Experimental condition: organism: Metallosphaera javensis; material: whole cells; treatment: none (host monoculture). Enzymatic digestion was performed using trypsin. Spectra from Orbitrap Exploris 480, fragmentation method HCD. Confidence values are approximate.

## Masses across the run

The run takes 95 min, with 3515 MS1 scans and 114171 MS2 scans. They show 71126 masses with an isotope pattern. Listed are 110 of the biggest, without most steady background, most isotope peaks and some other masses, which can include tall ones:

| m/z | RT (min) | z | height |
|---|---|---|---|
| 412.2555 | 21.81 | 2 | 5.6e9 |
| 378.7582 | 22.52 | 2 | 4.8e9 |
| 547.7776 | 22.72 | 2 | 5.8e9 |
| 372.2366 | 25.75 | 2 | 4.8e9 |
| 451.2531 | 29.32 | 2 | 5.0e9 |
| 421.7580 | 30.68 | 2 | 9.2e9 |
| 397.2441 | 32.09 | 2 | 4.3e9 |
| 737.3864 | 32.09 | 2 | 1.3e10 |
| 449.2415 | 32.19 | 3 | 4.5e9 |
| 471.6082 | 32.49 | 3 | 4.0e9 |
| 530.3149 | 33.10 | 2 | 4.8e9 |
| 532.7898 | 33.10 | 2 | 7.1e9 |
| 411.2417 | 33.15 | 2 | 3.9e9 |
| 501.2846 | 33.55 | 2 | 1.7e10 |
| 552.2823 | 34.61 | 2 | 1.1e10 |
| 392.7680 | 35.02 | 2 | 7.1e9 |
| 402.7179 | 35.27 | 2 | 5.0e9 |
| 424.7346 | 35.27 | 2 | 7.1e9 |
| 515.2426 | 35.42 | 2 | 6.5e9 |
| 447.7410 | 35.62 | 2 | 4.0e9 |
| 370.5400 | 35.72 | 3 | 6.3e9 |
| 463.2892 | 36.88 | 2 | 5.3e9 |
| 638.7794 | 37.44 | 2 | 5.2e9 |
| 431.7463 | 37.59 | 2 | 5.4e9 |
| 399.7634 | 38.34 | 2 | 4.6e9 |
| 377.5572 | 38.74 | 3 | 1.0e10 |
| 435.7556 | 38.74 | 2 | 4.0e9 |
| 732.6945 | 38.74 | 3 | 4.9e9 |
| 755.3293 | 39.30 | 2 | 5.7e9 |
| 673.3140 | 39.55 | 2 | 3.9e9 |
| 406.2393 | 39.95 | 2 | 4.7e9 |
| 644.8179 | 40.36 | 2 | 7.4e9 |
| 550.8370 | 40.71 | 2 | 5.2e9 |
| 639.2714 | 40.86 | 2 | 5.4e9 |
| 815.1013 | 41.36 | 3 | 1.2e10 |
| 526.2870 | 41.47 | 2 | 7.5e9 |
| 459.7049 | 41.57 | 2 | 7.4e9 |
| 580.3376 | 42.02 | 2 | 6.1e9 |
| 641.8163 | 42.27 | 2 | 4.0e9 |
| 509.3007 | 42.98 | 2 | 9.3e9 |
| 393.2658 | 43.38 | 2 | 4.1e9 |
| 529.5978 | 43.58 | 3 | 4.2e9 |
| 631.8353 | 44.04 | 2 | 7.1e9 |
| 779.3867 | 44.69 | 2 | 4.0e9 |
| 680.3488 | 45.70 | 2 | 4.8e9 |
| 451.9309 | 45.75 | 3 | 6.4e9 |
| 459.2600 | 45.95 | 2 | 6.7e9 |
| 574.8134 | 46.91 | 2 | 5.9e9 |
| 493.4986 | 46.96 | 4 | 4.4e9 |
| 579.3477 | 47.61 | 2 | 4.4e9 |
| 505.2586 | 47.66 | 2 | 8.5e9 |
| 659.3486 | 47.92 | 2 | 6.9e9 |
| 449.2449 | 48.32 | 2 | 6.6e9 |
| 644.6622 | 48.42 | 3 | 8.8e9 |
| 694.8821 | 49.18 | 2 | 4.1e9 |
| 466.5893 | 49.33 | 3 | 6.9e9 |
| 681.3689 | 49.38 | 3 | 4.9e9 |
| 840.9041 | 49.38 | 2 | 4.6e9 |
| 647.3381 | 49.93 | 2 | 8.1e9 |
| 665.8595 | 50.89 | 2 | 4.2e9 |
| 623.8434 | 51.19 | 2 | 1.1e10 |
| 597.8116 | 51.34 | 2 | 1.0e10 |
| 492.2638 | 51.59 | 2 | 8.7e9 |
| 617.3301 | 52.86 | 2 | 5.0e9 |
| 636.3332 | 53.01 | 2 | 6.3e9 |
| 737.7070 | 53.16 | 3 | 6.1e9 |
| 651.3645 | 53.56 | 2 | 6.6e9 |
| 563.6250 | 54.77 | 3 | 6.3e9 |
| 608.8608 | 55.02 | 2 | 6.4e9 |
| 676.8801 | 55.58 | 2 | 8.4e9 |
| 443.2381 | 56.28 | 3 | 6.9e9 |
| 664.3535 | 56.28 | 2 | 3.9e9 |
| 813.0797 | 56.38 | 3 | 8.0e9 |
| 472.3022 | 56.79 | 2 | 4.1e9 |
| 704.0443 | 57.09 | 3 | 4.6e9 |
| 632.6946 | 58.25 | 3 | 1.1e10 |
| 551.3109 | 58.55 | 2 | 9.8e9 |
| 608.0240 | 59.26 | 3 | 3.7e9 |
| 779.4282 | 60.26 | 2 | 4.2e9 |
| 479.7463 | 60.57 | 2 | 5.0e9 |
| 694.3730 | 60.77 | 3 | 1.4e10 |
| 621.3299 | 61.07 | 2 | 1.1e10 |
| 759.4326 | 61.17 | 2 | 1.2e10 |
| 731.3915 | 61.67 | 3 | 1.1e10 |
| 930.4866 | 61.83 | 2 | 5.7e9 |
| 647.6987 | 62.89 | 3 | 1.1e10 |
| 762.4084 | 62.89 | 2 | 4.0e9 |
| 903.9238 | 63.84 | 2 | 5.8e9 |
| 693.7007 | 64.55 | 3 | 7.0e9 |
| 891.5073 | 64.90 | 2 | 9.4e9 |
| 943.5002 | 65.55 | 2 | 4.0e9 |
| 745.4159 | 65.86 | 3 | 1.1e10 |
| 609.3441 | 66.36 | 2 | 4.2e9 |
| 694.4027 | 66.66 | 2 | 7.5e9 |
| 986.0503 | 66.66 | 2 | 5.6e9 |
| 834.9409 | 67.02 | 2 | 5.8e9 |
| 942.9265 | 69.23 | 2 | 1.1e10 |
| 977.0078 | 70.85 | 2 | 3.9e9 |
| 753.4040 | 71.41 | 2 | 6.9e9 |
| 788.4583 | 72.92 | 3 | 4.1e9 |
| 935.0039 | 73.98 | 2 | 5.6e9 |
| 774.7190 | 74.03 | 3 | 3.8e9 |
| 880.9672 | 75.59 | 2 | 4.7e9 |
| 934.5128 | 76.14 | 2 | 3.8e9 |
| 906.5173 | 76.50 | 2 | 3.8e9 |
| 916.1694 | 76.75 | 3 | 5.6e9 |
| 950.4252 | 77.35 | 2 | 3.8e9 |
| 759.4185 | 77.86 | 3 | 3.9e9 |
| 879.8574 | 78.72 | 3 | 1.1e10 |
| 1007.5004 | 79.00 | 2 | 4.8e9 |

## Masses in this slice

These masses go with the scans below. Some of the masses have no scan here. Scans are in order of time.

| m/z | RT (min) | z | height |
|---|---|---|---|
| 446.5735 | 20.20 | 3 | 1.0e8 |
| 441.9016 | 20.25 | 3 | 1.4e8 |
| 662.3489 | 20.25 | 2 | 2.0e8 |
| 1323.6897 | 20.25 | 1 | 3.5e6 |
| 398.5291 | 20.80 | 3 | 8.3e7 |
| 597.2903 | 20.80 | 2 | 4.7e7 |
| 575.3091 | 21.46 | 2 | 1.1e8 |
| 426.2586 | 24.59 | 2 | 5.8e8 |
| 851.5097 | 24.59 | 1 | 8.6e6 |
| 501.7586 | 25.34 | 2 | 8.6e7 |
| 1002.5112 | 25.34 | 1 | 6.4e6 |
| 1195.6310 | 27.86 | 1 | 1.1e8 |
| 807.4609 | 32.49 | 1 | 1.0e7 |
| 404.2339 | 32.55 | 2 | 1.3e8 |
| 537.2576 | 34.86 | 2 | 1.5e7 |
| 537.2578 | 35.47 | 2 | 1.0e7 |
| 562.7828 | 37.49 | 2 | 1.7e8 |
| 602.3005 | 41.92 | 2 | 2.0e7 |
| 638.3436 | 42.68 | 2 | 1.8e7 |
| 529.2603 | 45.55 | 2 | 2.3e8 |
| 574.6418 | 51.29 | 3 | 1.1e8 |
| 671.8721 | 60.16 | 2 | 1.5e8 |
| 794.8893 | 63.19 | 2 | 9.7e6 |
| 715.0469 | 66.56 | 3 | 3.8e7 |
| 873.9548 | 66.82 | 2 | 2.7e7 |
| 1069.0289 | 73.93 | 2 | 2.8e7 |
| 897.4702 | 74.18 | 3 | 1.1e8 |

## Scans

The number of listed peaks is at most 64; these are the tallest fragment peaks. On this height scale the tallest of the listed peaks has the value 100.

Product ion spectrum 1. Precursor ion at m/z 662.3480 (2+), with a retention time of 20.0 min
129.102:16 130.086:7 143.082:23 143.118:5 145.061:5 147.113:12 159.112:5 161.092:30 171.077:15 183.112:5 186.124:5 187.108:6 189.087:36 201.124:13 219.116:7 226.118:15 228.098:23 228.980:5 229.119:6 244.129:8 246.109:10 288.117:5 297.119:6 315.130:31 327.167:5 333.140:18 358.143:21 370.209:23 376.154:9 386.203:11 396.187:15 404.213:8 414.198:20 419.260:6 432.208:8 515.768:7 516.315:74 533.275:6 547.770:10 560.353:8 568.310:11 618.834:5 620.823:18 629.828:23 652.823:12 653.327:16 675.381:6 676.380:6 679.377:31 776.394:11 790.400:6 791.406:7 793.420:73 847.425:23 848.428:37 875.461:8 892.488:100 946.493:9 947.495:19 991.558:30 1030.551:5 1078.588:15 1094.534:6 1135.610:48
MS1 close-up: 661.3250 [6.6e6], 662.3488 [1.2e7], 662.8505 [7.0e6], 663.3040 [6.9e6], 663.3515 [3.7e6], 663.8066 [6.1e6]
Suggested sequence: STGSVVNYPSGKK
How sure: firm
Labelled peaks: y(8)+ (892.488) | y(5)+ (516.315) | y(7)+ (793.420) | y(11)+ (1135.610) | b(2)+ (189.087) | b(4)-H2O+ (315.130) | y(6)+ (679.377) | a(2)+ (161.092) | y(9)+ (991.558) | int(PSGK) (370.209) | b(3)-H2O+ (228.098) | b(5)-H2O+ (414.198) | b(4)+ (333.140) | y(1)-H2O+ (129.102) | y(10)+ (1078.588) | int(GSV-H2O) (226.118) | b(2)-H2O+ (171.077) | y(1)+ (147.113) | y(11)++ (568.310) | y(7)-NH3+ (776.394) | b(3)+ (246.109) | a(5)+ (404.213) | b(5)+ (432.208) | y(8)-NH3+ (875.461) | int(GSV) (244.129) | y(1)-NH3+ (130.086) | y(4)+ (419.260) | int(SV) (187.108) | int(SV-CO) (159.112) | y(12)++ (618.834) | int(GK) (186.124) | int(GS) (145.061)
Likely co-fragmented peptide: EVM[Oxidation]VGDDTGRVK (2+, m/z 661.32): b(2)+ (229.119) | b(3)+ (376.154) | y(5)+ (560.353) | y(6)+ (675.381) | y(7)+ (790.400) | y(8)+ (847.425) | y(9)+ (946.493)

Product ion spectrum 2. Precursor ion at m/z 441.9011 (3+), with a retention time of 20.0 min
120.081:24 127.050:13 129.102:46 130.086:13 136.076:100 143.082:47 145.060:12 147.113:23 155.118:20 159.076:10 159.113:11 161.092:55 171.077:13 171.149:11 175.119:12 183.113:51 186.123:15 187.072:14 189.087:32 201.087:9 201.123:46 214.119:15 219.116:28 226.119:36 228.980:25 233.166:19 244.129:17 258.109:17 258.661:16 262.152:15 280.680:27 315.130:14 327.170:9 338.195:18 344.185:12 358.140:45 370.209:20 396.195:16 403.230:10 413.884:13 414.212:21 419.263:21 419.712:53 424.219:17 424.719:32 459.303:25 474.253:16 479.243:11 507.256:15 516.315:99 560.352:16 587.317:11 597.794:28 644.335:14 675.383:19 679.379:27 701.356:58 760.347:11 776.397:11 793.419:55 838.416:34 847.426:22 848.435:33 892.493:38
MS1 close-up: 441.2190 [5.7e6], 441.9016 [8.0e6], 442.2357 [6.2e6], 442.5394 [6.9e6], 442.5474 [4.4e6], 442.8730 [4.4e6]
Same neutral mass as scan 1, at another charge and at about the same time. Recurring here: scan 1's b(2)+, y(1)+, y(4)+, y(5)+, y(6)+, y(7)+ and y(8)+.
Suggested sequence: STGSVVNYPSGKK
How sure: firm
Labelled peaks: imm(Y) (136.076) | y(5)+ (516.315) | y(7)+ (793.419) | a(2)+ (161.092) | y(1)-H2O+ (129.102) | y(8)+ (892.493) | int(GSV-H2O) (226.119) | b(2)+ (189.087) | y(6)+ (679.379) | y(1)+ (147.113) | y(4)+ (419.263) | int(PSGK) (370.209) | int(GSV) (244.129) | y(5)++ (258.661) | b(4)-H2O+ (315.130) | b(2)-H2O+ (171.077) | y(1)-NH3+ (130.086) | y(7)-NH3+ (776.397)

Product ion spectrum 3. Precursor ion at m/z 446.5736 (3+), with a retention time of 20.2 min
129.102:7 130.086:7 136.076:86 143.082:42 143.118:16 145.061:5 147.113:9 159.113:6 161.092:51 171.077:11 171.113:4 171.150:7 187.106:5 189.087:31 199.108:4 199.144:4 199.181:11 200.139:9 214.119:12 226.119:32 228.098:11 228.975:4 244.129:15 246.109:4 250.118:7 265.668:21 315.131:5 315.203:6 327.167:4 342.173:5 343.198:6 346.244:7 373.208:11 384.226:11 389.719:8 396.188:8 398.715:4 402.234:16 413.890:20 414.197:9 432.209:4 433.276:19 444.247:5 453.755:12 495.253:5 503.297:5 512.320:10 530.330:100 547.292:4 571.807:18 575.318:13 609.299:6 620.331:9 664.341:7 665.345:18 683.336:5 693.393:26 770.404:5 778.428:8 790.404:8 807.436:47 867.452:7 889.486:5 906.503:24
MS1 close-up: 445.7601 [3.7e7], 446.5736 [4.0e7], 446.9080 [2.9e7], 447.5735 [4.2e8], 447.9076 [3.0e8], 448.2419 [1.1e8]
Against scan 2, the neutral mass is about 14.02 Da heavier. The peaks in common include scan 2's b(2)+ and y(1)+. Moved by the same mass, divided by the ion's charge: scan 2's y(4)+ to 433.276, y(5)+ to 530.330, y(5)++ to 265.668, y(6)+ to 693.393, y(7)+ to 807.436.
Suggested sequence: STGSVVNYPSGK[Methyl]K
How sure: good
Labelled peaks: y(5)+ (530.330) | imm(Y) (136.076) | a(2)+ (161.092) | y(7)+ (807.436) | int(GSV-H2O) (226.119) | b(2)+ (189.087) | y(6)+ (693.393) | y(8)+ (906.503) | y(5)++ (265.668) | y(4)+ (433.276) | int(GSV) (244.129) | y(11)++ (575.318) | y(8)++ (453.755) | int(VN) (214.119) | int(PSGK[Methyl]) (384.226) | b(3)-H2O+ (228.098) | b(2)-H2O+ (171.077) | y(5)-H2O+ (512.320) | y(1)+ (147.113) | b(5)-H2O+ (414.197) | int(GK[Methyl]) (200.139) | y(7)-NH3+ (790.404) | int(VV-CO) (171.150) | y(1)-NH3+ (130.086) | y(3)+ (346.244) | y(1)-H2O+ (129.102) | int(SV-CO) (159.113) | int(GSVV) (343.198) | int(SV) (187.106) | int(GS) (145.061) | b(4)-H2O+ (315.131) | int(VV) (199.144) | b(3)+ (246.109) | b(5)+ (432.209)

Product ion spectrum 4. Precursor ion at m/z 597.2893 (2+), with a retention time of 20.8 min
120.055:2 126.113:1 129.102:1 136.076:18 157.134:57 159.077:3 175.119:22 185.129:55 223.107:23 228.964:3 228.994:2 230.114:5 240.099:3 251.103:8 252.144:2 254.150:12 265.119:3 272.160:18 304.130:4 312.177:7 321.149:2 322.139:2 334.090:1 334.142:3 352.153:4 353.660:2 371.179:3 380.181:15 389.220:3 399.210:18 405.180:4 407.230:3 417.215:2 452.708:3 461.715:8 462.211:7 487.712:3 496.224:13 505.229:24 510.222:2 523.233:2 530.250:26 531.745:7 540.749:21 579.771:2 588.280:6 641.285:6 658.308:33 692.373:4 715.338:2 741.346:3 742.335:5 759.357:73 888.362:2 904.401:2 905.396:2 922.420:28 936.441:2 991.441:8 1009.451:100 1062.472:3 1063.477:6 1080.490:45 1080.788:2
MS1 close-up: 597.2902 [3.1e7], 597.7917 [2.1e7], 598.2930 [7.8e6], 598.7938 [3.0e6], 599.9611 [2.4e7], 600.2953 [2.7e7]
Suggested sequence: IASYTQMSHR
How sure: firm
Labelled peaks: y(8)+ (1009.451) | y(6)+ (759.357) | a(2)+ (157.134) | b(2)+ (185.129) | y(9)+ (1080.490) | y(5)+ (658.308) | y(7)+ (922.420) | y(4)+ (530.250) | y(8)++ (505.229) | int(SY-CO) (223.107) | y(1)+ (175.119) | y(9)++ (540.749) | y(3)+ (399.210) | imm(Y) (136.076) | b(3)+ (272.160) | y(6)++ (380.181) | y(8)-H2O++ (496.224) | b(3)-H2O+ (254.150) | y(7)++ (461.715) | y(8)-H2O+ (991.441) | int(SY) (251.103) | y(2)+ (312.177) | y(9)-H2O++ (531.745) | prec-H2O++ (588.280) | y(5)-NH3+ (641.285) | y(6)-NH3+ (742.335) | int(TQ) (230.114) | int(ASY-H2O) (304.130) | int(SYT) (352.153) | y(6)-H2O++ (371.179) | y(9)-H2O+ (1062.472) | int(SYT-H2O) (334.142) | y(7)-H2O++ (452.708) | y(6)-H2O+ (741.346) | int(YT) (265.119) | int(AS) (159.077) | y(7)-NH3+ (905.396) | y(7)-H2O+ (904.401) | y(5)-NH3++ (321.149) | int(ASY) (322.139) | b(4)-H2O+ (417.215)

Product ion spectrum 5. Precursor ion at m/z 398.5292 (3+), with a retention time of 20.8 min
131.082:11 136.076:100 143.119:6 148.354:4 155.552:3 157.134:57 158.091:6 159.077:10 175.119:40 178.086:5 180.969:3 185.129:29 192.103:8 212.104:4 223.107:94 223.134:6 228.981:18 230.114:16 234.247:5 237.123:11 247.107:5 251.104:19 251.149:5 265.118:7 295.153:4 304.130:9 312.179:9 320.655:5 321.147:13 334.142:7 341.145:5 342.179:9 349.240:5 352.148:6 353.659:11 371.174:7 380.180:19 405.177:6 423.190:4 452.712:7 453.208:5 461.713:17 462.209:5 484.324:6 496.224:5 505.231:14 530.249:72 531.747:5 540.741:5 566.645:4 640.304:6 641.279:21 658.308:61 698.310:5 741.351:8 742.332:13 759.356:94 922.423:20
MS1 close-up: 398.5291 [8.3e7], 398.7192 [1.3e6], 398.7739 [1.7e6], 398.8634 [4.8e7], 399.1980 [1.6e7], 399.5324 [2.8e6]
The same neutral mass as scan 4, at another charge and at about the same time. The peaks in common include scan 4's y(4)+, y(5)+, y(6)+, y(6)++, y(7)+, y(7)++, y(8)++ and y(9)++.
Suggested sequence: IASYTQMSHR
How sure: firm
Labelled peaks: imm(Y) (136.076) | int(SY-CO) (223.107) | y(6)+ (759.356) | y(4)+ (530.249) | y(5)+ (658.308) | a(2)+ (157.134) | y(1)+ (175.119) | b(2)+ (185.129) | y(5)-NH3+ (641.279) | y(7)+ (922.423) | y(6)++ (380.180) | int(SY) (251.104) | y(7)++ (461.713) | int(TQ) (230.114) | y(8)++ (505.231) | y(6)-NH3+ (742.332) | y(5)-NH3++ (321.147) | int(AS-CO) (131.082) | int(YT-CO) (237.123) | int(AS) (159.077) | y(2)+ (312.179) | y(6)-H2O+ (741.351) | int(YT) (265.118) | int(SYT-H2O) (334.142) | y(7)-H2O++ (452.712) | y(6)-H2O++ (371.174) | y(5)-H2O+ (640.304) | int(SYT) (352.148) | y(1)-NH3+ (158.091) | y(9)-H2O++ (531.747) | y(9)++ (540.741) | y(5)-H2O++ (320.655) | y(8)-H2O++ (496.224) | y(7)-NH3++ (453.208) | int(YT-H2O) (247.107) | y(2)-NH3+ (295.153) | int(TQ-H2O) (212.104) | int(ASYT) (423.190)

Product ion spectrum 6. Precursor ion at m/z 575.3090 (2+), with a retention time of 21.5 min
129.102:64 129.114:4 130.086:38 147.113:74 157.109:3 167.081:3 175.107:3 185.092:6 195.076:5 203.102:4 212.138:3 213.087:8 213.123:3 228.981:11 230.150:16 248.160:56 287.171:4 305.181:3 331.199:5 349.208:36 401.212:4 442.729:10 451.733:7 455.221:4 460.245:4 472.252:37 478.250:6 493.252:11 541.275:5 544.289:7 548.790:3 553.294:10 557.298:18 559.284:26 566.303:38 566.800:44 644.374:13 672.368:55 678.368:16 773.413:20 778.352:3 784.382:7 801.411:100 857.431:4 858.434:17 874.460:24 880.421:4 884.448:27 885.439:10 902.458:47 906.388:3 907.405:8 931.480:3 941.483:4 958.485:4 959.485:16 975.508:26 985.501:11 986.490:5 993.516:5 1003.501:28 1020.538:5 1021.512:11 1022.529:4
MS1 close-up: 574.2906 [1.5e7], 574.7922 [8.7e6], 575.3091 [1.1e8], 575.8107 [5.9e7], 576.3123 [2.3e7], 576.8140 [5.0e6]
Suggested sequence: RLSDSLETTK
How sure: firm
Labelled peaks: b(7)+ (801.411) | y(1)+ (147.113) | y(1)-H2O+ (129.102) | y(2)+ (248.160) | b(6)+ (672.368) | b(8)+ (902.458) | prec-NH3++ (566.800) | prec-H2O++ (566.303) | y(1)-NH3+ (130.086) | b(4)+ (472.252) | y(3)+ (349.208) | b(9)+ (1003.501) | b(8)-H2O+ (884.448) | b(5)+ (559.284) | y(9)-H2O+ (975.508) | a(8)+ (874.460) | a(7)+ (773.413) | y(2)-H2O+ (230.150) | y(6)+ (678.368) | a(6)+ (644.374) | b(9)-H2O++ (493.252) | b(9)-H2O+ (985.501) | b(8)-NH3+ (885.439) | b(8)-H2O++ (442.729) | b(7)-NH3+ (784.382) | b(8)++ (451.733) | int(TT-H2O) (185.092) | y(4)+ (478.250) | y(9)+ (993.516) | y(3)-H2O+ (331.199) | b(5)-H2O+ (541.275) | b(4)-NH3+ (455.221) | int(TT) (203.102) | y(4)-H2O+ (460.245) | a(1)+ (129.114) | y(8)+ (880.421) | b(7)++ (401.212) | int(TT-CO) (175.107)

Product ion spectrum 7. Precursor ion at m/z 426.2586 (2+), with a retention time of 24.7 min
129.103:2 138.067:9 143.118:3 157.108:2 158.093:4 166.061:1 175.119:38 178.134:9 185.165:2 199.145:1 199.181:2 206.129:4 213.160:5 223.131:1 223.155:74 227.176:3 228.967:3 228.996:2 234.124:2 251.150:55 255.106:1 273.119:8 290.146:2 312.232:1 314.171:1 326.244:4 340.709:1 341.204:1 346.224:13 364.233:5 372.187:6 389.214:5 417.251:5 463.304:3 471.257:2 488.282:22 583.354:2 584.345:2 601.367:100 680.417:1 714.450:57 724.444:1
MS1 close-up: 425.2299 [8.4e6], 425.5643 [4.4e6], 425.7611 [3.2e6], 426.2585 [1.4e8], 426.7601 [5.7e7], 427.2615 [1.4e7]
Suggested sequence: HLIVVDR
How sure: firm
Labelled peaks: y(5)+ (601.367) | a(2)+ (223.155) | y(6)+ (714.450) | b(2)+ (251.150) | y(1)+ (175.119) | y(4)+ (488.282) | b(3)-H2O+ (346.224) | y(2)-NH3+ (273.119) | y(3)-NH3+ (372.187) | int(IV) (213.160) | y(3)+ (389.214) | prec-H2O++ (417.251) | b(3)+ (364.233) | y(1)-NH3+ (158.093) | int(LIV) (326.244) | int(LI) (227.176) | b(4)+ (463.304) | int(IV-CO) (185.165) | int(LI-CO) (199.181) | y(4)-NH3+ (471.257) | y(5)-NH3+ (584.345) | y(5)-H2O+ (583.354) | y(1)-H2O+ (157.108) | y(2)+ (290.146) | int(VVD) (314.171) | int(VV) (199.145)

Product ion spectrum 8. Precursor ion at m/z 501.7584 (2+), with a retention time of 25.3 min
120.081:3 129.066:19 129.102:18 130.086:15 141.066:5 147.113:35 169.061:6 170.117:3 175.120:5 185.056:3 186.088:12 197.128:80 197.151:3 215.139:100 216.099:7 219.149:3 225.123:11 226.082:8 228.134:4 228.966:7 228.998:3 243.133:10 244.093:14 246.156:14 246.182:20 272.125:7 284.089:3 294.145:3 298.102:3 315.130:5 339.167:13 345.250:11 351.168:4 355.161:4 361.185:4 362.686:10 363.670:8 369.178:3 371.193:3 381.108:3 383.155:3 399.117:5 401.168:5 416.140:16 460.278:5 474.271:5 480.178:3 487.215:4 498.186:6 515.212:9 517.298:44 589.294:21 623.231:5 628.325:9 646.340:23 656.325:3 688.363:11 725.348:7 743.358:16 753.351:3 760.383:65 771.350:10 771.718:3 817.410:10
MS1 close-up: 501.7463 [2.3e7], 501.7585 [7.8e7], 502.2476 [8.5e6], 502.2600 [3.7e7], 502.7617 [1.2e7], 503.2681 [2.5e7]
Suggested sequence: EINEGDVVK
How sure: firm
Labelled peaks: a(2)+ (215.139) | y(7)+ (760.383) | y(5)+ (517.298) | y(1)+ (147.113) | y(6)+ (646.340) | y(2)+ (246.182) | y(1)-H2O+ (129.102) | int(NEGD) (416.140) | y(7)-NH3+ (743.358) | y(1)-NH3+ (130.086) | int(NE) (244.093) | b(3)-H2O+ (339.167) | b(2)-H2O+ (225.123) | y(3)+ (345.250) | b(2)+ (243.133) | y(6)-H2O+ (628.325) | int(NE-H2O) (226.082) | int(GDV) (272.125) | int(NE-CO) (216.099) | y(4)+ (460.278) | int(EGDV) (401.168) | int(IN) (228.134) | int(GDVV) (371.193)

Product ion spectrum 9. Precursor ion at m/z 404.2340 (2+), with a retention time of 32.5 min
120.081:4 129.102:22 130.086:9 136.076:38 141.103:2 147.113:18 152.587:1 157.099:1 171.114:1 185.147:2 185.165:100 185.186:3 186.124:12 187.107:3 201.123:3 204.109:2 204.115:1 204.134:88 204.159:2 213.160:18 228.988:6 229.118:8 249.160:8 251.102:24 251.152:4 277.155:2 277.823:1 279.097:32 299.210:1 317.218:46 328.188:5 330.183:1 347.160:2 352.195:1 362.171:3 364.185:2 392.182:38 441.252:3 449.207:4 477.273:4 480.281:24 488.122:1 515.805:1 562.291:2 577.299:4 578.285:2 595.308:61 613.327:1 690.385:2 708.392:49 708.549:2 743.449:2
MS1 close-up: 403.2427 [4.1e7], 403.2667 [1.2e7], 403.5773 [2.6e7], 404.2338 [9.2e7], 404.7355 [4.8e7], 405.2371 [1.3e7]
Suggested sequence: VLDYIGK
How sure: good
Labelled peaks: a(2)+ (185.165) | y(2)+ (204.134) | y(5)+ (595.308) | y(6)+ (708.392) | y(3)+ (317.218) | imm(Y) (136.076) | int(LDY) (392.182) | int(DY) (279.097) | y(4)+ (480.281) | int(DY-CO) (251.102) | y(1)-H2O+ (129.102) | b(2)+ (213.160) | y(1)+ (147.113) | y(2)-H2O+ (186.124) | y(1)-NH3+ (130.086) | int(LD) (229.118) | int(YI-CO) (249.160) | b(3)+ (328.188) | int(DYIG) (449.207) | y(5)-H2O+ (577.299) | int(LD-CO) (201.123) | y(2)-NH3+ (187.107) | y(6)-H2O+ (690.385) | int(YI) (277.155) | y(5)-NH3+ (578.285) | y(3)-H2O+ (299.210) | int(IG) (171.114)

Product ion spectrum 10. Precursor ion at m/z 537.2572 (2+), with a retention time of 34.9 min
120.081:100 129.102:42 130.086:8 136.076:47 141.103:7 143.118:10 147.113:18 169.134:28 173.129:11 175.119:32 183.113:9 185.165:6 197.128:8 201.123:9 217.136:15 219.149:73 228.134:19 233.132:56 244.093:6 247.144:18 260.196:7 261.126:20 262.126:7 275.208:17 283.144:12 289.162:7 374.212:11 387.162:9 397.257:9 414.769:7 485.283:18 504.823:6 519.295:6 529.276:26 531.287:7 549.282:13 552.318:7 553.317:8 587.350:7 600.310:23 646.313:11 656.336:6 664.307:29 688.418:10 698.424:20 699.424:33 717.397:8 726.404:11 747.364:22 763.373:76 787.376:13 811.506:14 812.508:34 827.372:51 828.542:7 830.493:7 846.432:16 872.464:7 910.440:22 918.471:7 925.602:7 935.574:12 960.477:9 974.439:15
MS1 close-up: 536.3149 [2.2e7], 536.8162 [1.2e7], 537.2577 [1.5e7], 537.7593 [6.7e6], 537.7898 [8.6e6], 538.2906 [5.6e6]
Suggested sequence: VFYDM[Oxidation]INR
How sure: firm
Labelled peaks: imm(F) (120.081) | y(6)-CH4SO+ (763.373) | a(2)+ (219.149) | y(6)+ (827.372) | imm(Y) (136.076) | y(1)+ (175.119) | y(5)+ (664.307) | y(5)-CH4SO+ (600.310) | y(7)-CH4SO+ (910.440) | b(2)+ (247.144) | y(4)-CH4SO+ (485.283) | y(7)+ (974.439) | y(4)+ (549.282) | y(2)+ (289.162)
Likely co-fragmented peptide: M[Oxidation]LISLTHLK (2+, m/z 536.31): y(1)+ (147.113) | y(2)+ (260.196) | b(2)+ (261.126) | b(3)+ (374.212) | y(3)+ (397.257) | y(6)+ (698.424) | y(7)+ (811.506)

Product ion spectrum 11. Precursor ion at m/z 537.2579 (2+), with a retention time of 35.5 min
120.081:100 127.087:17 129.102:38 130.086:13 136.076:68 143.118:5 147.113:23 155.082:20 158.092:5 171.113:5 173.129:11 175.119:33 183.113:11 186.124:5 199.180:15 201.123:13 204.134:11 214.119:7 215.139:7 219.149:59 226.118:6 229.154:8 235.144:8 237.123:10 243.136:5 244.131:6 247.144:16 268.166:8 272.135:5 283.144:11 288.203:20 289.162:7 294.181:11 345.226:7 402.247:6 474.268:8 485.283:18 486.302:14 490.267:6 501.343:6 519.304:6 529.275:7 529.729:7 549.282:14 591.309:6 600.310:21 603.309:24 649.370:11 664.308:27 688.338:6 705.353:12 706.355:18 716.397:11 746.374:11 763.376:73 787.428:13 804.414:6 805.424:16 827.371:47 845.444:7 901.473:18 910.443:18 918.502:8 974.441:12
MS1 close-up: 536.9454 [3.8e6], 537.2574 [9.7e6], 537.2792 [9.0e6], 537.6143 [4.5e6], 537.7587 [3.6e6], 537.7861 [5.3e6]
The same precursor as scan 10. Recurring here: scan 10's b(2)+, y(1)+, y(2)+, y(4)+, y(5)+, y(6)+ and y(7)+.
Suggested sequence: VFYDM[Oxidation]INR
How sure: firm
Labelled peaks: imm(F) (120.081) | y(6)-CH4SO+ (763.376) | imm(Y) (136.076) | a(2)+ (219.149) | y(6)+ (827.371) | y(1)+ (175.119) | y(5)+ (664.308) | y(5)-CH4SO+ (600.310) | y(7)-CH4SO+ (910.443) | y(4)-CH4SO+ (485.283) | b(2)+ (247.144) | y(4)+ (549.282) | y(7)+ (974.441) | y(2)+ (289.162) | y(3)+ (402.247) | y(1)-NH3+ (158.092) | y(2)-NH3+ (272.135)
Likely co-fragmented peptide: ISTYDKNAIEEAVR (3+, m/z 536.95): b(2)+ (201.123) | y(3)+ (345.226) | y(4)+ (474.268) | y(5)+ (603.309) | y(6)+ (716.397) | y(7)+ (787.428) | y(8)+ (901.473)

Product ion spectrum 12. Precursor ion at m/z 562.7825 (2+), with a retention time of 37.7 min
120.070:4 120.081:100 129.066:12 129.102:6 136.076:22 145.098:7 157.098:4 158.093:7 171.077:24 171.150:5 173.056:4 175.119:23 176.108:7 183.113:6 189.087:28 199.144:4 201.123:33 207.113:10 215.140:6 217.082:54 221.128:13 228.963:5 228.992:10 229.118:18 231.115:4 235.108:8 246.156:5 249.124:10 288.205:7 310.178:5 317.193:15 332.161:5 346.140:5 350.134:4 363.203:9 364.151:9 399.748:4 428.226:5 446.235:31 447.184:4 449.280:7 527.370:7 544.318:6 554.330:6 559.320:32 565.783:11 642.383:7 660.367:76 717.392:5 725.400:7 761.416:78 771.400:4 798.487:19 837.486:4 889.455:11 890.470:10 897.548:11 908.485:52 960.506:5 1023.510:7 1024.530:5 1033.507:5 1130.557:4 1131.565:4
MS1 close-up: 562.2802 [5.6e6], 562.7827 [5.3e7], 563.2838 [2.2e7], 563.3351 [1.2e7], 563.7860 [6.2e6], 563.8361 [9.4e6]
Suggested sequence: not identified

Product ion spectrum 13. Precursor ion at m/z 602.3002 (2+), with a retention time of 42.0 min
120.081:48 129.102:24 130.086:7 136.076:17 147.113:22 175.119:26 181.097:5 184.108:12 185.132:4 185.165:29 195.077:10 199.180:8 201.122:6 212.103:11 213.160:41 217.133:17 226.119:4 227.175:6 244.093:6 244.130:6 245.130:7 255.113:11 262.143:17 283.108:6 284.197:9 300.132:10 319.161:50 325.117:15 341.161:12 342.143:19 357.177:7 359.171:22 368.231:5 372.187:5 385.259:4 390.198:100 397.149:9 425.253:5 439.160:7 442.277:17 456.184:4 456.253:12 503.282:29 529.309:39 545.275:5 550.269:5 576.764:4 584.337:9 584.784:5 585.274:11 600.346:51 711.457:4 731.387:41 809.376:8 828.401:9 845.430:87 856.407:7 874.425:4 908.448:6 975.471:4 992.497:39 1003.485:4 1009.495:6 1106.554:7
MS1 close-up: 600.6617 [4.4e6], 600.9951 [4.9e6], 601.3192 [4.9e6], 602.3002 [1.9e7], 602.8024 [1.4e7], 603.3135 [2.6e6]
Suggested sequence: NPFNMASGPIR
How sure: firm
Labelled peaks: y(8)+ (845.430) | y(6)+ (600.346) | imm(F) (120.081) | y(7)+ (731.387) | y(9)+ (992.497) | y(5)+ (529.309) | y(1)+ (175.119) | b(3)+ (359.171) | b(3)-NH3+ (342.143) | y(4)+ (442.277) | int(PF-CO) (217.133) | a(2)+ (184.108) | b(3)-H2O+ (341.161) | b(2)+ (212.103) | b(2)-NH3+ (195.077) | y(8)-NH3+ (828.401) | int(PF) (245.130) | y(3)-NH3+ (368.231) | y(4)-NH3+ (425.253) | y(10)++ (545.275) | y(9)-NH3+ (975.471) | y(3)+ (385.259) | b(4)-NH3+ (456.184)

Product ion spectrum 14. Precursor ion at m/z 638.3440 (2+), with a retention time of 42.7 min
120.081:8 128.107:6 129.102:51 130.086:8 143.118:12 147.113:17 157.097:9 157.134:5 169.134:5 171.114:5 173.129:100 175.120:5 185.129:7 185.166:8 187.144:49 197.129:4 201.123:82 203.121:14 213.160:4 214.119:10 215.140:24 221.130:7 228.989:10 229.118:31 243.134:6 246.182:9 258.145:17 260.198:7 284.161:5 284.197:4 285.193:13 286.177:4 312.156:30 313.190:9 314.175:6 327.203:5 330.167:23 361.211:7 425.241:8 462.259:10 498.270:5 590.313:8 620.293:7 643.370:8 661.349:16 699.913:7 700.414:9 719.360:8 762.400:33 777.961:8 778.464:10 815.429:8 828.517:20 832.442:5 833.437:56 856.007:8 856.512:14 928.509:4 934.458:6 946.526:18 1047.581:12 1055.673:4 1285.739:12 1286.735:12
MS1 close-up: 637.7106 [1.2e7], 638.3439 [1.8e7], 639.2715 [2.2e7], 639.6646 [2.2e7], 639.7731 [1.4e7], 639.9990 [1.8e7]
Suggested sequence: DLTIATAQTDVK
How sure: good
Alternative assignments: DLTLATAQTDVK (speculative)
Labelled peaks (top candidate): a(2)+ (201.123) | y(8)+ (833.437) | y(1)-H2O+ (129.102) | int(LT-CO) (187.144) | y(7)+ (762.400) | b(2)+ (229.118) | b(3)-H2O+ (312.156) | int(LT) (215.140) | b(3)+ (330.167) | y(9)+ (946.526) | y(1)+ (147.113) | y(6)+ (661.349) | y(10)+ (1047.581) | y(4)+ (462.259) | y(2)+ (246.182) | b(4)-H2O+ (425.241) | y(8)-H2O+ (815.429) | y(5)+ (590.313) | y(1)-NH3+ (130.086) | y(3)+ (361.211) | int(IA) (185.129) | int(IA-CO) (157.134) | y(9)-H2O+ (928.509) | int(LT-H2O) (197.129) | int(TIA) (286.177)

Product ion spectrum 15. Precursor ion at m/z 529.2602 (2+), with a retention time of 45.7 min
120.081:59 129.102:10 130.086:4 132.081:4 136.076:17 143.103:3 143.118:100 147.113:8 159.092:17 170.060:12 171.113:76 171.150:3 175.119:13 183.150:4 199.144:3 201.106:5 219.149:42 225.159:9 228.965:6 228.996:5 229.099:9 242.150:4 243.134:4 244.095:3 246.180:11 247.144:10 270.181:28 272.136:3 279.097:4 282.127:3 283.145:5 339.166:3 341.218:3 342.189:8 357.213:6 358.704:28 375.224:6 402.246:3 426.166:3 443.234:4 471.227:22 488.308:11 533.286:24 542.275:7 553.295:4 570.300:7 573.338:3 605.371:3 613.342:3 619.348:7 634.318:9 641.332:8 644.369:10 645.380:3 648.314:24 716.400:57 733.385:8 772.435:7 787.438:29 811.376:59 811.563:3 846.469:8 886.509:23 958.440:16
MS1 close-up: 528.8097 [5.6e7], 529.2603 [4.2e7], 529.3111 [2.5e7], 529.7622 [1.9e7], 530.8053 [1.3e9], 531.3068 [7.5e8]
Compared with scan 10, the neutral mass is about 15.99 Da lighter. The peaks in common include that scan's b(2)+ and y(1)+. Moved by the same mass: scan 10's y(4)+ to 533.286, y(5)+ to 648.314, y(6)+ to 811.376, y(7)+ to 958.440.
Suggested sequence: VFYDMINR
How sure: firm
Labelled peaks: imm(F) (120.081) | y(6)+ (811.376) | a(2)+ (219.149) | y(4)+ (533.286) | y(5)+ (648.314) | imm(Y) (136.076) | y(7)+ (958.440) | y(1)+ (175.119) | b(2)+ (247.144) | y(3)+ (402.246) | y(2)-NH3+ (272.136) | int(FYD) (426.166)
Likely co-fragmented peptide: AVVAPMLEVK (2+, m/z 528.81): y(1)+ (147.113) | b(2)+ (171.113) | y(2)+ (246.180) | b(3)+ (270.181) | b(4)+ (341.218) | y(3)+ (375.224) | y(4)+ (488.308) | y(5)+ (619.348) | y(6)+ (716.400) | y(7)+ (787.438) | y(8)+ (886.509)

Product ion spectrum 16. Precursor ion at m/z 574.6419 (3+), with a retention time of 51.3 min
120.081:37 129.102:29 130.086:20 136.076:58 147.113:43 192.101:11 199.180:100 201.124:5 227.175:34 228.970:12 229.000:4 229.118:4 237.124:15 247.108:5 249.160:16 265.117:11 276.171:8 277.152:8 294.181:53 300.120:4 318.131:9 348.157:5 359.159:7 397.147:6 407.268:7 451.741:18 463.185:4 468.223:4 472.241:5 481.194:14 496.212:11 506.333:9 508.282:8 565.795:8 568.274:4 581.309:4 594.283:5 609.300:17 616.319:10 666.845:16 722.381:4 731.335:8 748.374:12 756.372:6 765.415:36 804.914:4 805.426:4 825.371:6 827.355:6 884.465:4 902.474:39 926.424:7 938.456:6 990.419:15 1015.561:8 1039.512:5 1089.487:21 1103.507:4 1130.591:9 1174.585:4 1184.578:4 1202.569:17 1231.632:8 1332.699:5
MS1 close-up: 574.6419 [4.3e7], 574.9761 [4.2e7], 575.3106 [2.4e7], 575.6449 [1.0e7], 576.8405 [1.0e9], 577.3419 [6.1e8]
Suggested sequence: ILYTTDIHGSDVIFK
How sure: firm
Labelled peaks: a(2)+ (199.180) | imm(Y) (136.076) | y(2)+ (294.181) | y(1)+ (147.113) | y(8)+ (902.474) | imm(F) (120.081) | y(7)+ (765.415) | b(2)+ (227.175) | y(1)-H2O+ (129.102) | y(1)-NH3+ (130.086) | y(8)++ (451.741) | y(12)++ (666.845) | int(YT-CO) (237.124) | int(YTTD) (481.194) | y(13)++ (748.374) | int(YT) (265.117) | y(11)++ (616.319) | int(TTD) (318.131) | y(4)+ (506.333) | y(10)+ (1130.591) | y(2)-NH3+ (277.152) | y(11)+ (1231.632) | y(2)-H2O+ (276.171) | y(9)++ (508.282) | y(9)+ (1015.561) | y(10)++ (565.795) | int(GSDV) (359.159) | y(3)+ (407.268) | int(HGSD) (397.147) | int(DI-CO) (201.124) | int(YT-H2O) (247.108) | y(14)++ (804.914) | int(TTD-H2O) (300.120) | y(8)-H2O+ (884.465) | int(DI) (229.118)

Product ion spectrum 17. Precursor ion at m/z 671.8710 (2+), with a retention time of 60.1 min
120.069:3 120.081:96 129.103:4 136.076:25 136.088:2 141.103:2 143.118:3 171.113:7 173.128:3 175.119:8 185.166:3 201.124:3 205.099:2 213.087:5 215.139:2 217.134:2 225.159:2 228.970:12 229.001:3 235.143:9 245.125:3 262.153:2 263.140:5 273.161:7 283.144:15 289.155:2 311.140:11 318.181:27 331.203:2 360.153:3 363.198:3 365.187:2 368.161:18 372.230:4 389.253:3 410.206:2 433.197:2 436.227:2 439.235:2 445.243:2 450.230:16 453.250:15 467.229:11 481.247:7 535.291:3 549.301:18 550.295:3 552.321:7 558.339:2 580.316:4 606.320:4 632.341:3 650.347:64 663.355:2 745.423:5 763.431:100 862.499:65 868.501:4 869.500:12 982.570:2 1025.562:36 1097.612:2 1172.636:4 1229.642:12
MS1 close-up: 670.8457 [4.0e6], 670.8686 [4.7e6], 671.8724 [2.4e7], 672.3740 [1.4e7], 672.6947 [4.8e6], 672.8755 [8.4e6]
Suggested sequence: LGFYVITVSTSR
How sure: firm
Labelled peaks: y(7)+ (763.431) | imm(F) (120.081) | y(8)+ (862.499) | y(6)+ (650.347) | y(9)+ (1025.562) | b(3)+ (318.181) | imm(Y) (136.076) | int(GFY) (368.161) | y(5)+ (549.301) | y(4)+ (450.230) | int(FY-CO) (283.144) | a(4)+ (453.250) | y(11)+ (1229.642) | int(FY) (311.140) | int(GFYV) (467.229) | int(YV-CO) (235.143) | y(1)+ (175.119) | b(4)+ (481.247) | a(5)+ (552.321) | b(2)+ (171.113) | y(7)-H2O+ (745.423) | int(YV) (263.140) | y(10)+ (1172.636) | y(11)-H2O++ (606.320) | b(5)+ (580.316) | y(3)+ (363.198) | y(2)-NH3+ (245.125) | int(TV) (201.124) | a(2)+ (143.118) | int(TV-CO) (173.128) | y(6)-H2O+ (632.341) | int(IT) (215.139) | int(FYV) (410.206) | int(GF) (205.099) | prec-NH3++ (663.355) | y(2)+ (262.153)

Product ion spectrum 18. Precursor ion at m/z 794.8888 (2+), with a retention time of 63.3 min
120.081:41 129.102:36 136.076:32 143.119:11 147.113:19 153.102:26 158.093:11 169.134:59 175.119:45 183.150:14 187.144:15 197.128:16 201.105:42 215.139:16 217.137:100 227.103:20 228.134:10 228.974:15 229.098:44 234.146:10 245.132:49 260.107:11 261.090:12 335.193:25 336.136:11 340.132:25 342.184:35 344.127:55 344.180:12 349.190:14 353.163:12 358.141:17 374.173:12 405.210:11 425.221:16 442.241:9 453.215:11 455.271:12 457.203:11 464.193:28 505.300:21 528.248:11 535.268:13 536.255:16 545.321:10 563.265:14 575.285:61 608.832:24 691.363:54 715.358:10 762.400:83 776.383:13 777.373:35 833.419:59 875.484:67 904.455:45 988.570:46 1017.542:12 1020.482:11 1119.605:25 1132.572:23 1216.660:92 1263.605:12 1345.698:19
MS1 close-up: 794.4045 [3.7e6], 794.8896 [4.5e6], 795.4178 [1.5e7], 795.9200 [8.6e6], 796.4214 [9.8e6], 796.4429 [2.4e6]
Suggested sequence: LDPMDIAPTVMGNSK
How sure: good
Labelled peaks: y(8)+ (833.419) | y(9)+ (904.455) | y(1)-H2O+ (129.102) | y(11)+ (1132.572) | y(1)+ (147.113) | y(5)+ (536.255) | y(10)+ (1017.542) | y(12)+ (1263.605) | y(4)+ (405.210) | y(2)+ (234.146)
Likely co-fragmented peptide: IMEPMLLAGEGITSK (2+, m/z 795.42): b(2)+ (245.132) | y(3)+ (335.193) | b(3)+ (374.173) | y(5)+ (505.300) | y(7)+ (691.363) | b(6)+ (715.358) | y(8)+ (762.400) | y(9)+ (875.484) | y(10)+ (988.570) | y(11)+ (1119.605) | y(12)+ (1216.660) | y(13)+ (1345.698)

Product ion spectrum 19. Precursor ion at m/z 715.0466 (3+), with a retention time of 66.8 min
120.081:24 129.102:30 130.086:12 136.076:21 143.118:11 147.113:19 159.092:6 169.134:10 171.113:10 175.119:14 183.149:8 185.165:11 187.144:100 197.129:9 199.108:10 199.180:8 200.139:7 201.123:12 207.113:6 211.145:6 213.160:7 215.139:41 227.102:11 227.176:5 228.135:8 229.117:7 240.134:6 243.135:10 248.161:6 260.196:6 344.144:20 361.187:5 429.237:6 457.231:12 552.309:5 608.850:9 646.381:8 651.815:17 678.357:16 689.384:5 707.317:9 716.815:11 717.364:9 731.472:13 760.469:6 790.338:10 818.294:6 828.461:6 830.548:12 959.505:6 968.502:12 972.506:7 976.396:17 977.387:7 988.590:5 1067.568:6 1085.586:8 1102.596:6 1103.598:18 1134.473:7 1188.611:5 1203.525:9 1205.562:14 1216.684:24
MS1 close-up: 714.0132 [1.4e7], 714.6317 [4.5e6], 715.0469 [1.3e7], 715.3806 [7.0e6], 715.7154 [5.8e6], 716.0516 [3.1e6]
Suggested sequence: no reliable match

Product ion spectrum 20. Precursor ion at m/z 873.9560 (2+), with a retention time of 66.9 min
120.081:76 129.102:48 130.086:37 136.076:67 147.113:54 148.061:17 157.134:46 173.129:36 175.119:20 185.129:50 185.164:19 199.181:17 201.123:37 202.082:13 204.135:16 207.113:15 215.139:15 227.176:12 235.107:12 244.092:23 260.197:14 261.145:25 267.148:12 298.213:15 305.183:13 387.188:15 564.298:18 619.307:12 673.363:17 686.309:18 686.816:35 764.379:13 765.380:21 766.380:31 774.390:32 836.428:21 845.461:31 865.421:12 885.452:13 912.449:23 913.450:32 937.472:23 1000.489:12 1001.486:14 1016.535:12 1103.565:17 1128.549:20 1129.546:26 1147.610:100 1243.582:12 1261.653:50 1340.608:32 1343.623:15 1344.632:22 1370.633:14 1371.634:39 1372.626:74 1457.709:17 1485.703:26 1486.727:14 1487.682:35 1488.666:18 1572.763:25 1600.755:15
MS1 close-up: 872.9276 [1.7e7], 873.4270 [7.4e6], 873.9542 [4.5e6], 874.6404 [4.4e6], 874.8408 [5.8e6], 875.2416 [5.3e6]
Suggested sequence: AISDVNPLTYAAELNR
How sure: firm
Labelled peaks: y(10)+ (1147.610) | imm(Y) (136.076) | y(11)+ (1261.653) | b(2)+ (185.129) | a(2)+ (157.134) | b(11)-NH3+ 13C (1129.546) | y(8)+ (937.472) | y(7)+ (836.428) | b(11)-NH3+ (1128.549) | y(1)+ (175.119) | y(6)+ (673.363) | b(4)+ (387.188)

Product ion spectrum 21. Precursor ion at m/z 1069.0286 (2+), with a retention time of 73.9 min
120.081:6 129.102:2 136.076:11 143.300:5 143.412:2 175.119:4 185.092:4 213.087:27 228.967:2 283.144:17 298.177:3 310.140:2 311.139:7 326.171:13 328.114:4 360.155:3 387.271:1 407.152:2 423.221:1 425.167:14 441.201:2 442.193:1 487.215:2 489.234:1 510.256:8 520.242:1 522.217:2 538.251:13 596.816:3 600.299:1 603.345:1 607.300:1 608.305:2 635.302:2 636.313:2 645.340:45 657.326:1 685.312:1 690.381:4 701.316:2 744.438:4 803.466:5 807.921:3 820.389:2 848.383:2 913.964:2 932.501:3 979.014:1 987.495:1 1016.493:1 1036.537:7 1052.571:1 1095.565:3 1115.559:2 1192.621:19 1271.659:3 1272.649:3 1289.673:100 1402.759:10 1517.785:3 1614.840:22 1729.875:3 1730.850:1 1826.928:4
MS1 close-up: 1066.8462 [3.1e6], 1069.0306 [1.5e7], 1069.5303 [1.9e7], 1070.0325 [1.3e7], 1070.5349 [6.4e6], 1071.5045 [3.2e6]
Suggested sequence: YFPDPDLPPYEISSDLIR
How sure: firm
Labelled peaks: y(11)+ (1289.673) | y(11)++ (645.340) | int(PD) (213.087) | y(14)+ (1614.840) | y(10)+ (1192.621) | a(2)+ (283.144) | int(PDPD) (425.167) | int(PDL) (326.171) | int(PDPDL) (538.251) | imm(Y) (136.076) | y(12)+ (1402.759) | b(2)+ (311.139) | imm(F) (120.081) | y(7)+ (803.466) | int(PD-CO) (185.092) | y(1)+ (175.119) | y(16)+ (1826.928) | y(6)+ (690.381) | int(DPD) (328.114) | y(11)-NH3+ (1272.649) | y(14)++ (807.921) | y(8)+ (932.501) | y(10)++ (596.816) | y(9)+ (1095.565) | y(11)-H2O+ (1271.659) | y(13)+ (1517.785) | int(FPD) (360.155) | y(15)+ (1729.875) | b(7)+ (848.383) | int(DPDL) (441.201) | int(PDP) (310.140) | a(7)+ (820.389) | y(16)++ (913.964) | int(PDPDLP) (635.302) | int(PPYE) (487.215) | int(PPYEI) (600.299) | y(17)++ (987.495) | int(PDLP) (423.221) | y(5)+ (603.345)

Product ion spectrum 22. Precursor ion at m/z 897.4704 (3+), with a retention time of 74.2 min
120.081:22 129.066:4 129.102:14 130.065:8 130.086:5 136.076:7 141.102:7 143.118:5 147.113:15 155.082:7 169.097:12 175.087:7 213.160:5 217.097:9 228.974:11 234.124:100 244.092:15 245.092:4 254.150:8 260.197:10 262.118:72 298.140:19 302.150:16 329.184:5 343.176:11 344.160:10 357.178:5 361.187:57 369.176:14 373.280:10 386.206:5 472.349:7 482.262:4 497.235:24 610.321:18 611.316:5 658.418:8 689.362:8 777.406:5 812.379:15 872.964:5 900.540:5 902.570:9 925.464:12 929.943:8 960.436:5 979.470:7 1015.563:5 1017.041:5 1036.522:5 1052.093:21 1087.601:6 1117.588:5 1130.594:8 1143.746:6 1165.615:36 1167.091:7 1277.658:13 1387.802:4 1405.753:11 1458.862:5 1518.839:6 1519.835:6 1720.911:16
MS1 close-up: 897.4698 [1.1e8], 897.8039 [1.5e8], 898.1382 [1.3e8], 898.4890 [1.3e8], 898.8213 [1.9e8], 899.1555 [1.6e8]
Suggested sequence: NFVPAEAQISDIKFDDELGEVLIK
How sure: firm
Labelled peaks: a(2)+ (234.124) | b(2)+ (262.118) | b(3)+ (361.187) | y(21)++ (1165.615) | int(PAEAQ) (497.235) | imm(F) (120.081) | int(PAE) (298.140) | int(PAEAQI) (610.321) | y(15)+ (1720.911) | y(1)+ (147.113) | y(1)-H2O+ (129.102) | int(PAEA) (369.176) | y(11)+ (1277.658) | int(PA) (169.097) | b(3)-H2O+ (343.176) | y(12)+ (1405.753) | y(2)+ (260.197) | b(3)-NH3+ (344.160) | y(3)+ (373.280) | y(10)+ (1130.594) | y(6)+ (658.418) | int(PA-CO) (141.102) | y(4)+ (472.349) | y(13)+ 13C (1519.835) | y(13)+ (1518.839) | y(18)++ (1017.041) | int(QIS) (329.184) | y(9)+ (1015.563) | y(1)-NH3+ (130.086) | y(21)+++ (777.406) | y(8)+ (900.540) | int(VL) (213.160) | b(2)-NH3+ (245.092)

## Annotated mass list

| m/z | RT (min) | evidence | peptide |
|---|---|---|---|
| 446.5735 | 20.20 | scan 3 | STGSVVNYPSGK[Methyl]K |
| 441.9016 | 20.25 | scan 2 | STGSVVNYPSGKK |
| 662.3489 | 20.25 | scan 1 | STGSVVNYPSGKK |
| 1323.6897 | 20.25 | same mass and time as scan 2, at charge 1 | STGSVVNYPSGKK |
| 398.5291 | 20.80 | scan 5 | IASYTQMSHR |
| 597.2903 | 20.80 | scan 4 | IASYTQMSHR |
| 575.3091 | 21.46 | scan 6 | RLSDSLETTK |
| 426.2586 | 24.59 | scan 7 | HLIVVDR |
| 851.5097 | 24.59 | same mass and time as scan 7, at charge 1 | HLIVVDR |
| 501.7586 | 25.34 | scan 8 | EINEGDVVK |
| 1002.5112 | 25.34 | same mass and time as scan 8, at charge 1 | EINEGDVVK |
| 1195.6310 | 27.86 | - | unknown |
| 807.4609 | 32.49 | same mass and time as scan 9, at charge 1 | VLDYIGK |
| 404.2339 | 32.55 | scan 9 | VLDYIGK |
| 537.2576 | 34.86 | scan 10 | VFYDM[Oxidation]INR |
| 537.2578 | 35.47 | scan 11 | VFYDM[Oxidation]INR |
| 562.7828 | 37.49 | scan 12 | unknown |
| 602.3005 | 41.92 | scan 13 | NPFNMASGPIR |
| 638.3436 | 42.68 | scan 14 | DLTIATAQTDVK |
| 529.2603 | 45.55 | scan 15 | VFYDMINR |
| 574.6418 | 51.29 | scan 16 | ILYTTDIHGSDVIFK |
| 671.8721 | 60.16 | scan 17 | LGFYVITVSTSR |
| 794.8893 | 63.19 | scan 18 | LDPMDIAPTVMGNSK |
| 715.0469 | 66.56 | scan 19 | unknown |
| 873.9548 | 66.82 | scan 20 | AISDVNPLTYAAELNR |
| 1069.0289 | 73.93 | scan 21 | YFPDPDLPPYEISSDLIR |
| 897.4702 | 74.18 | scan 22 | NFVPAEAQISDIKFDDELGEVLIK |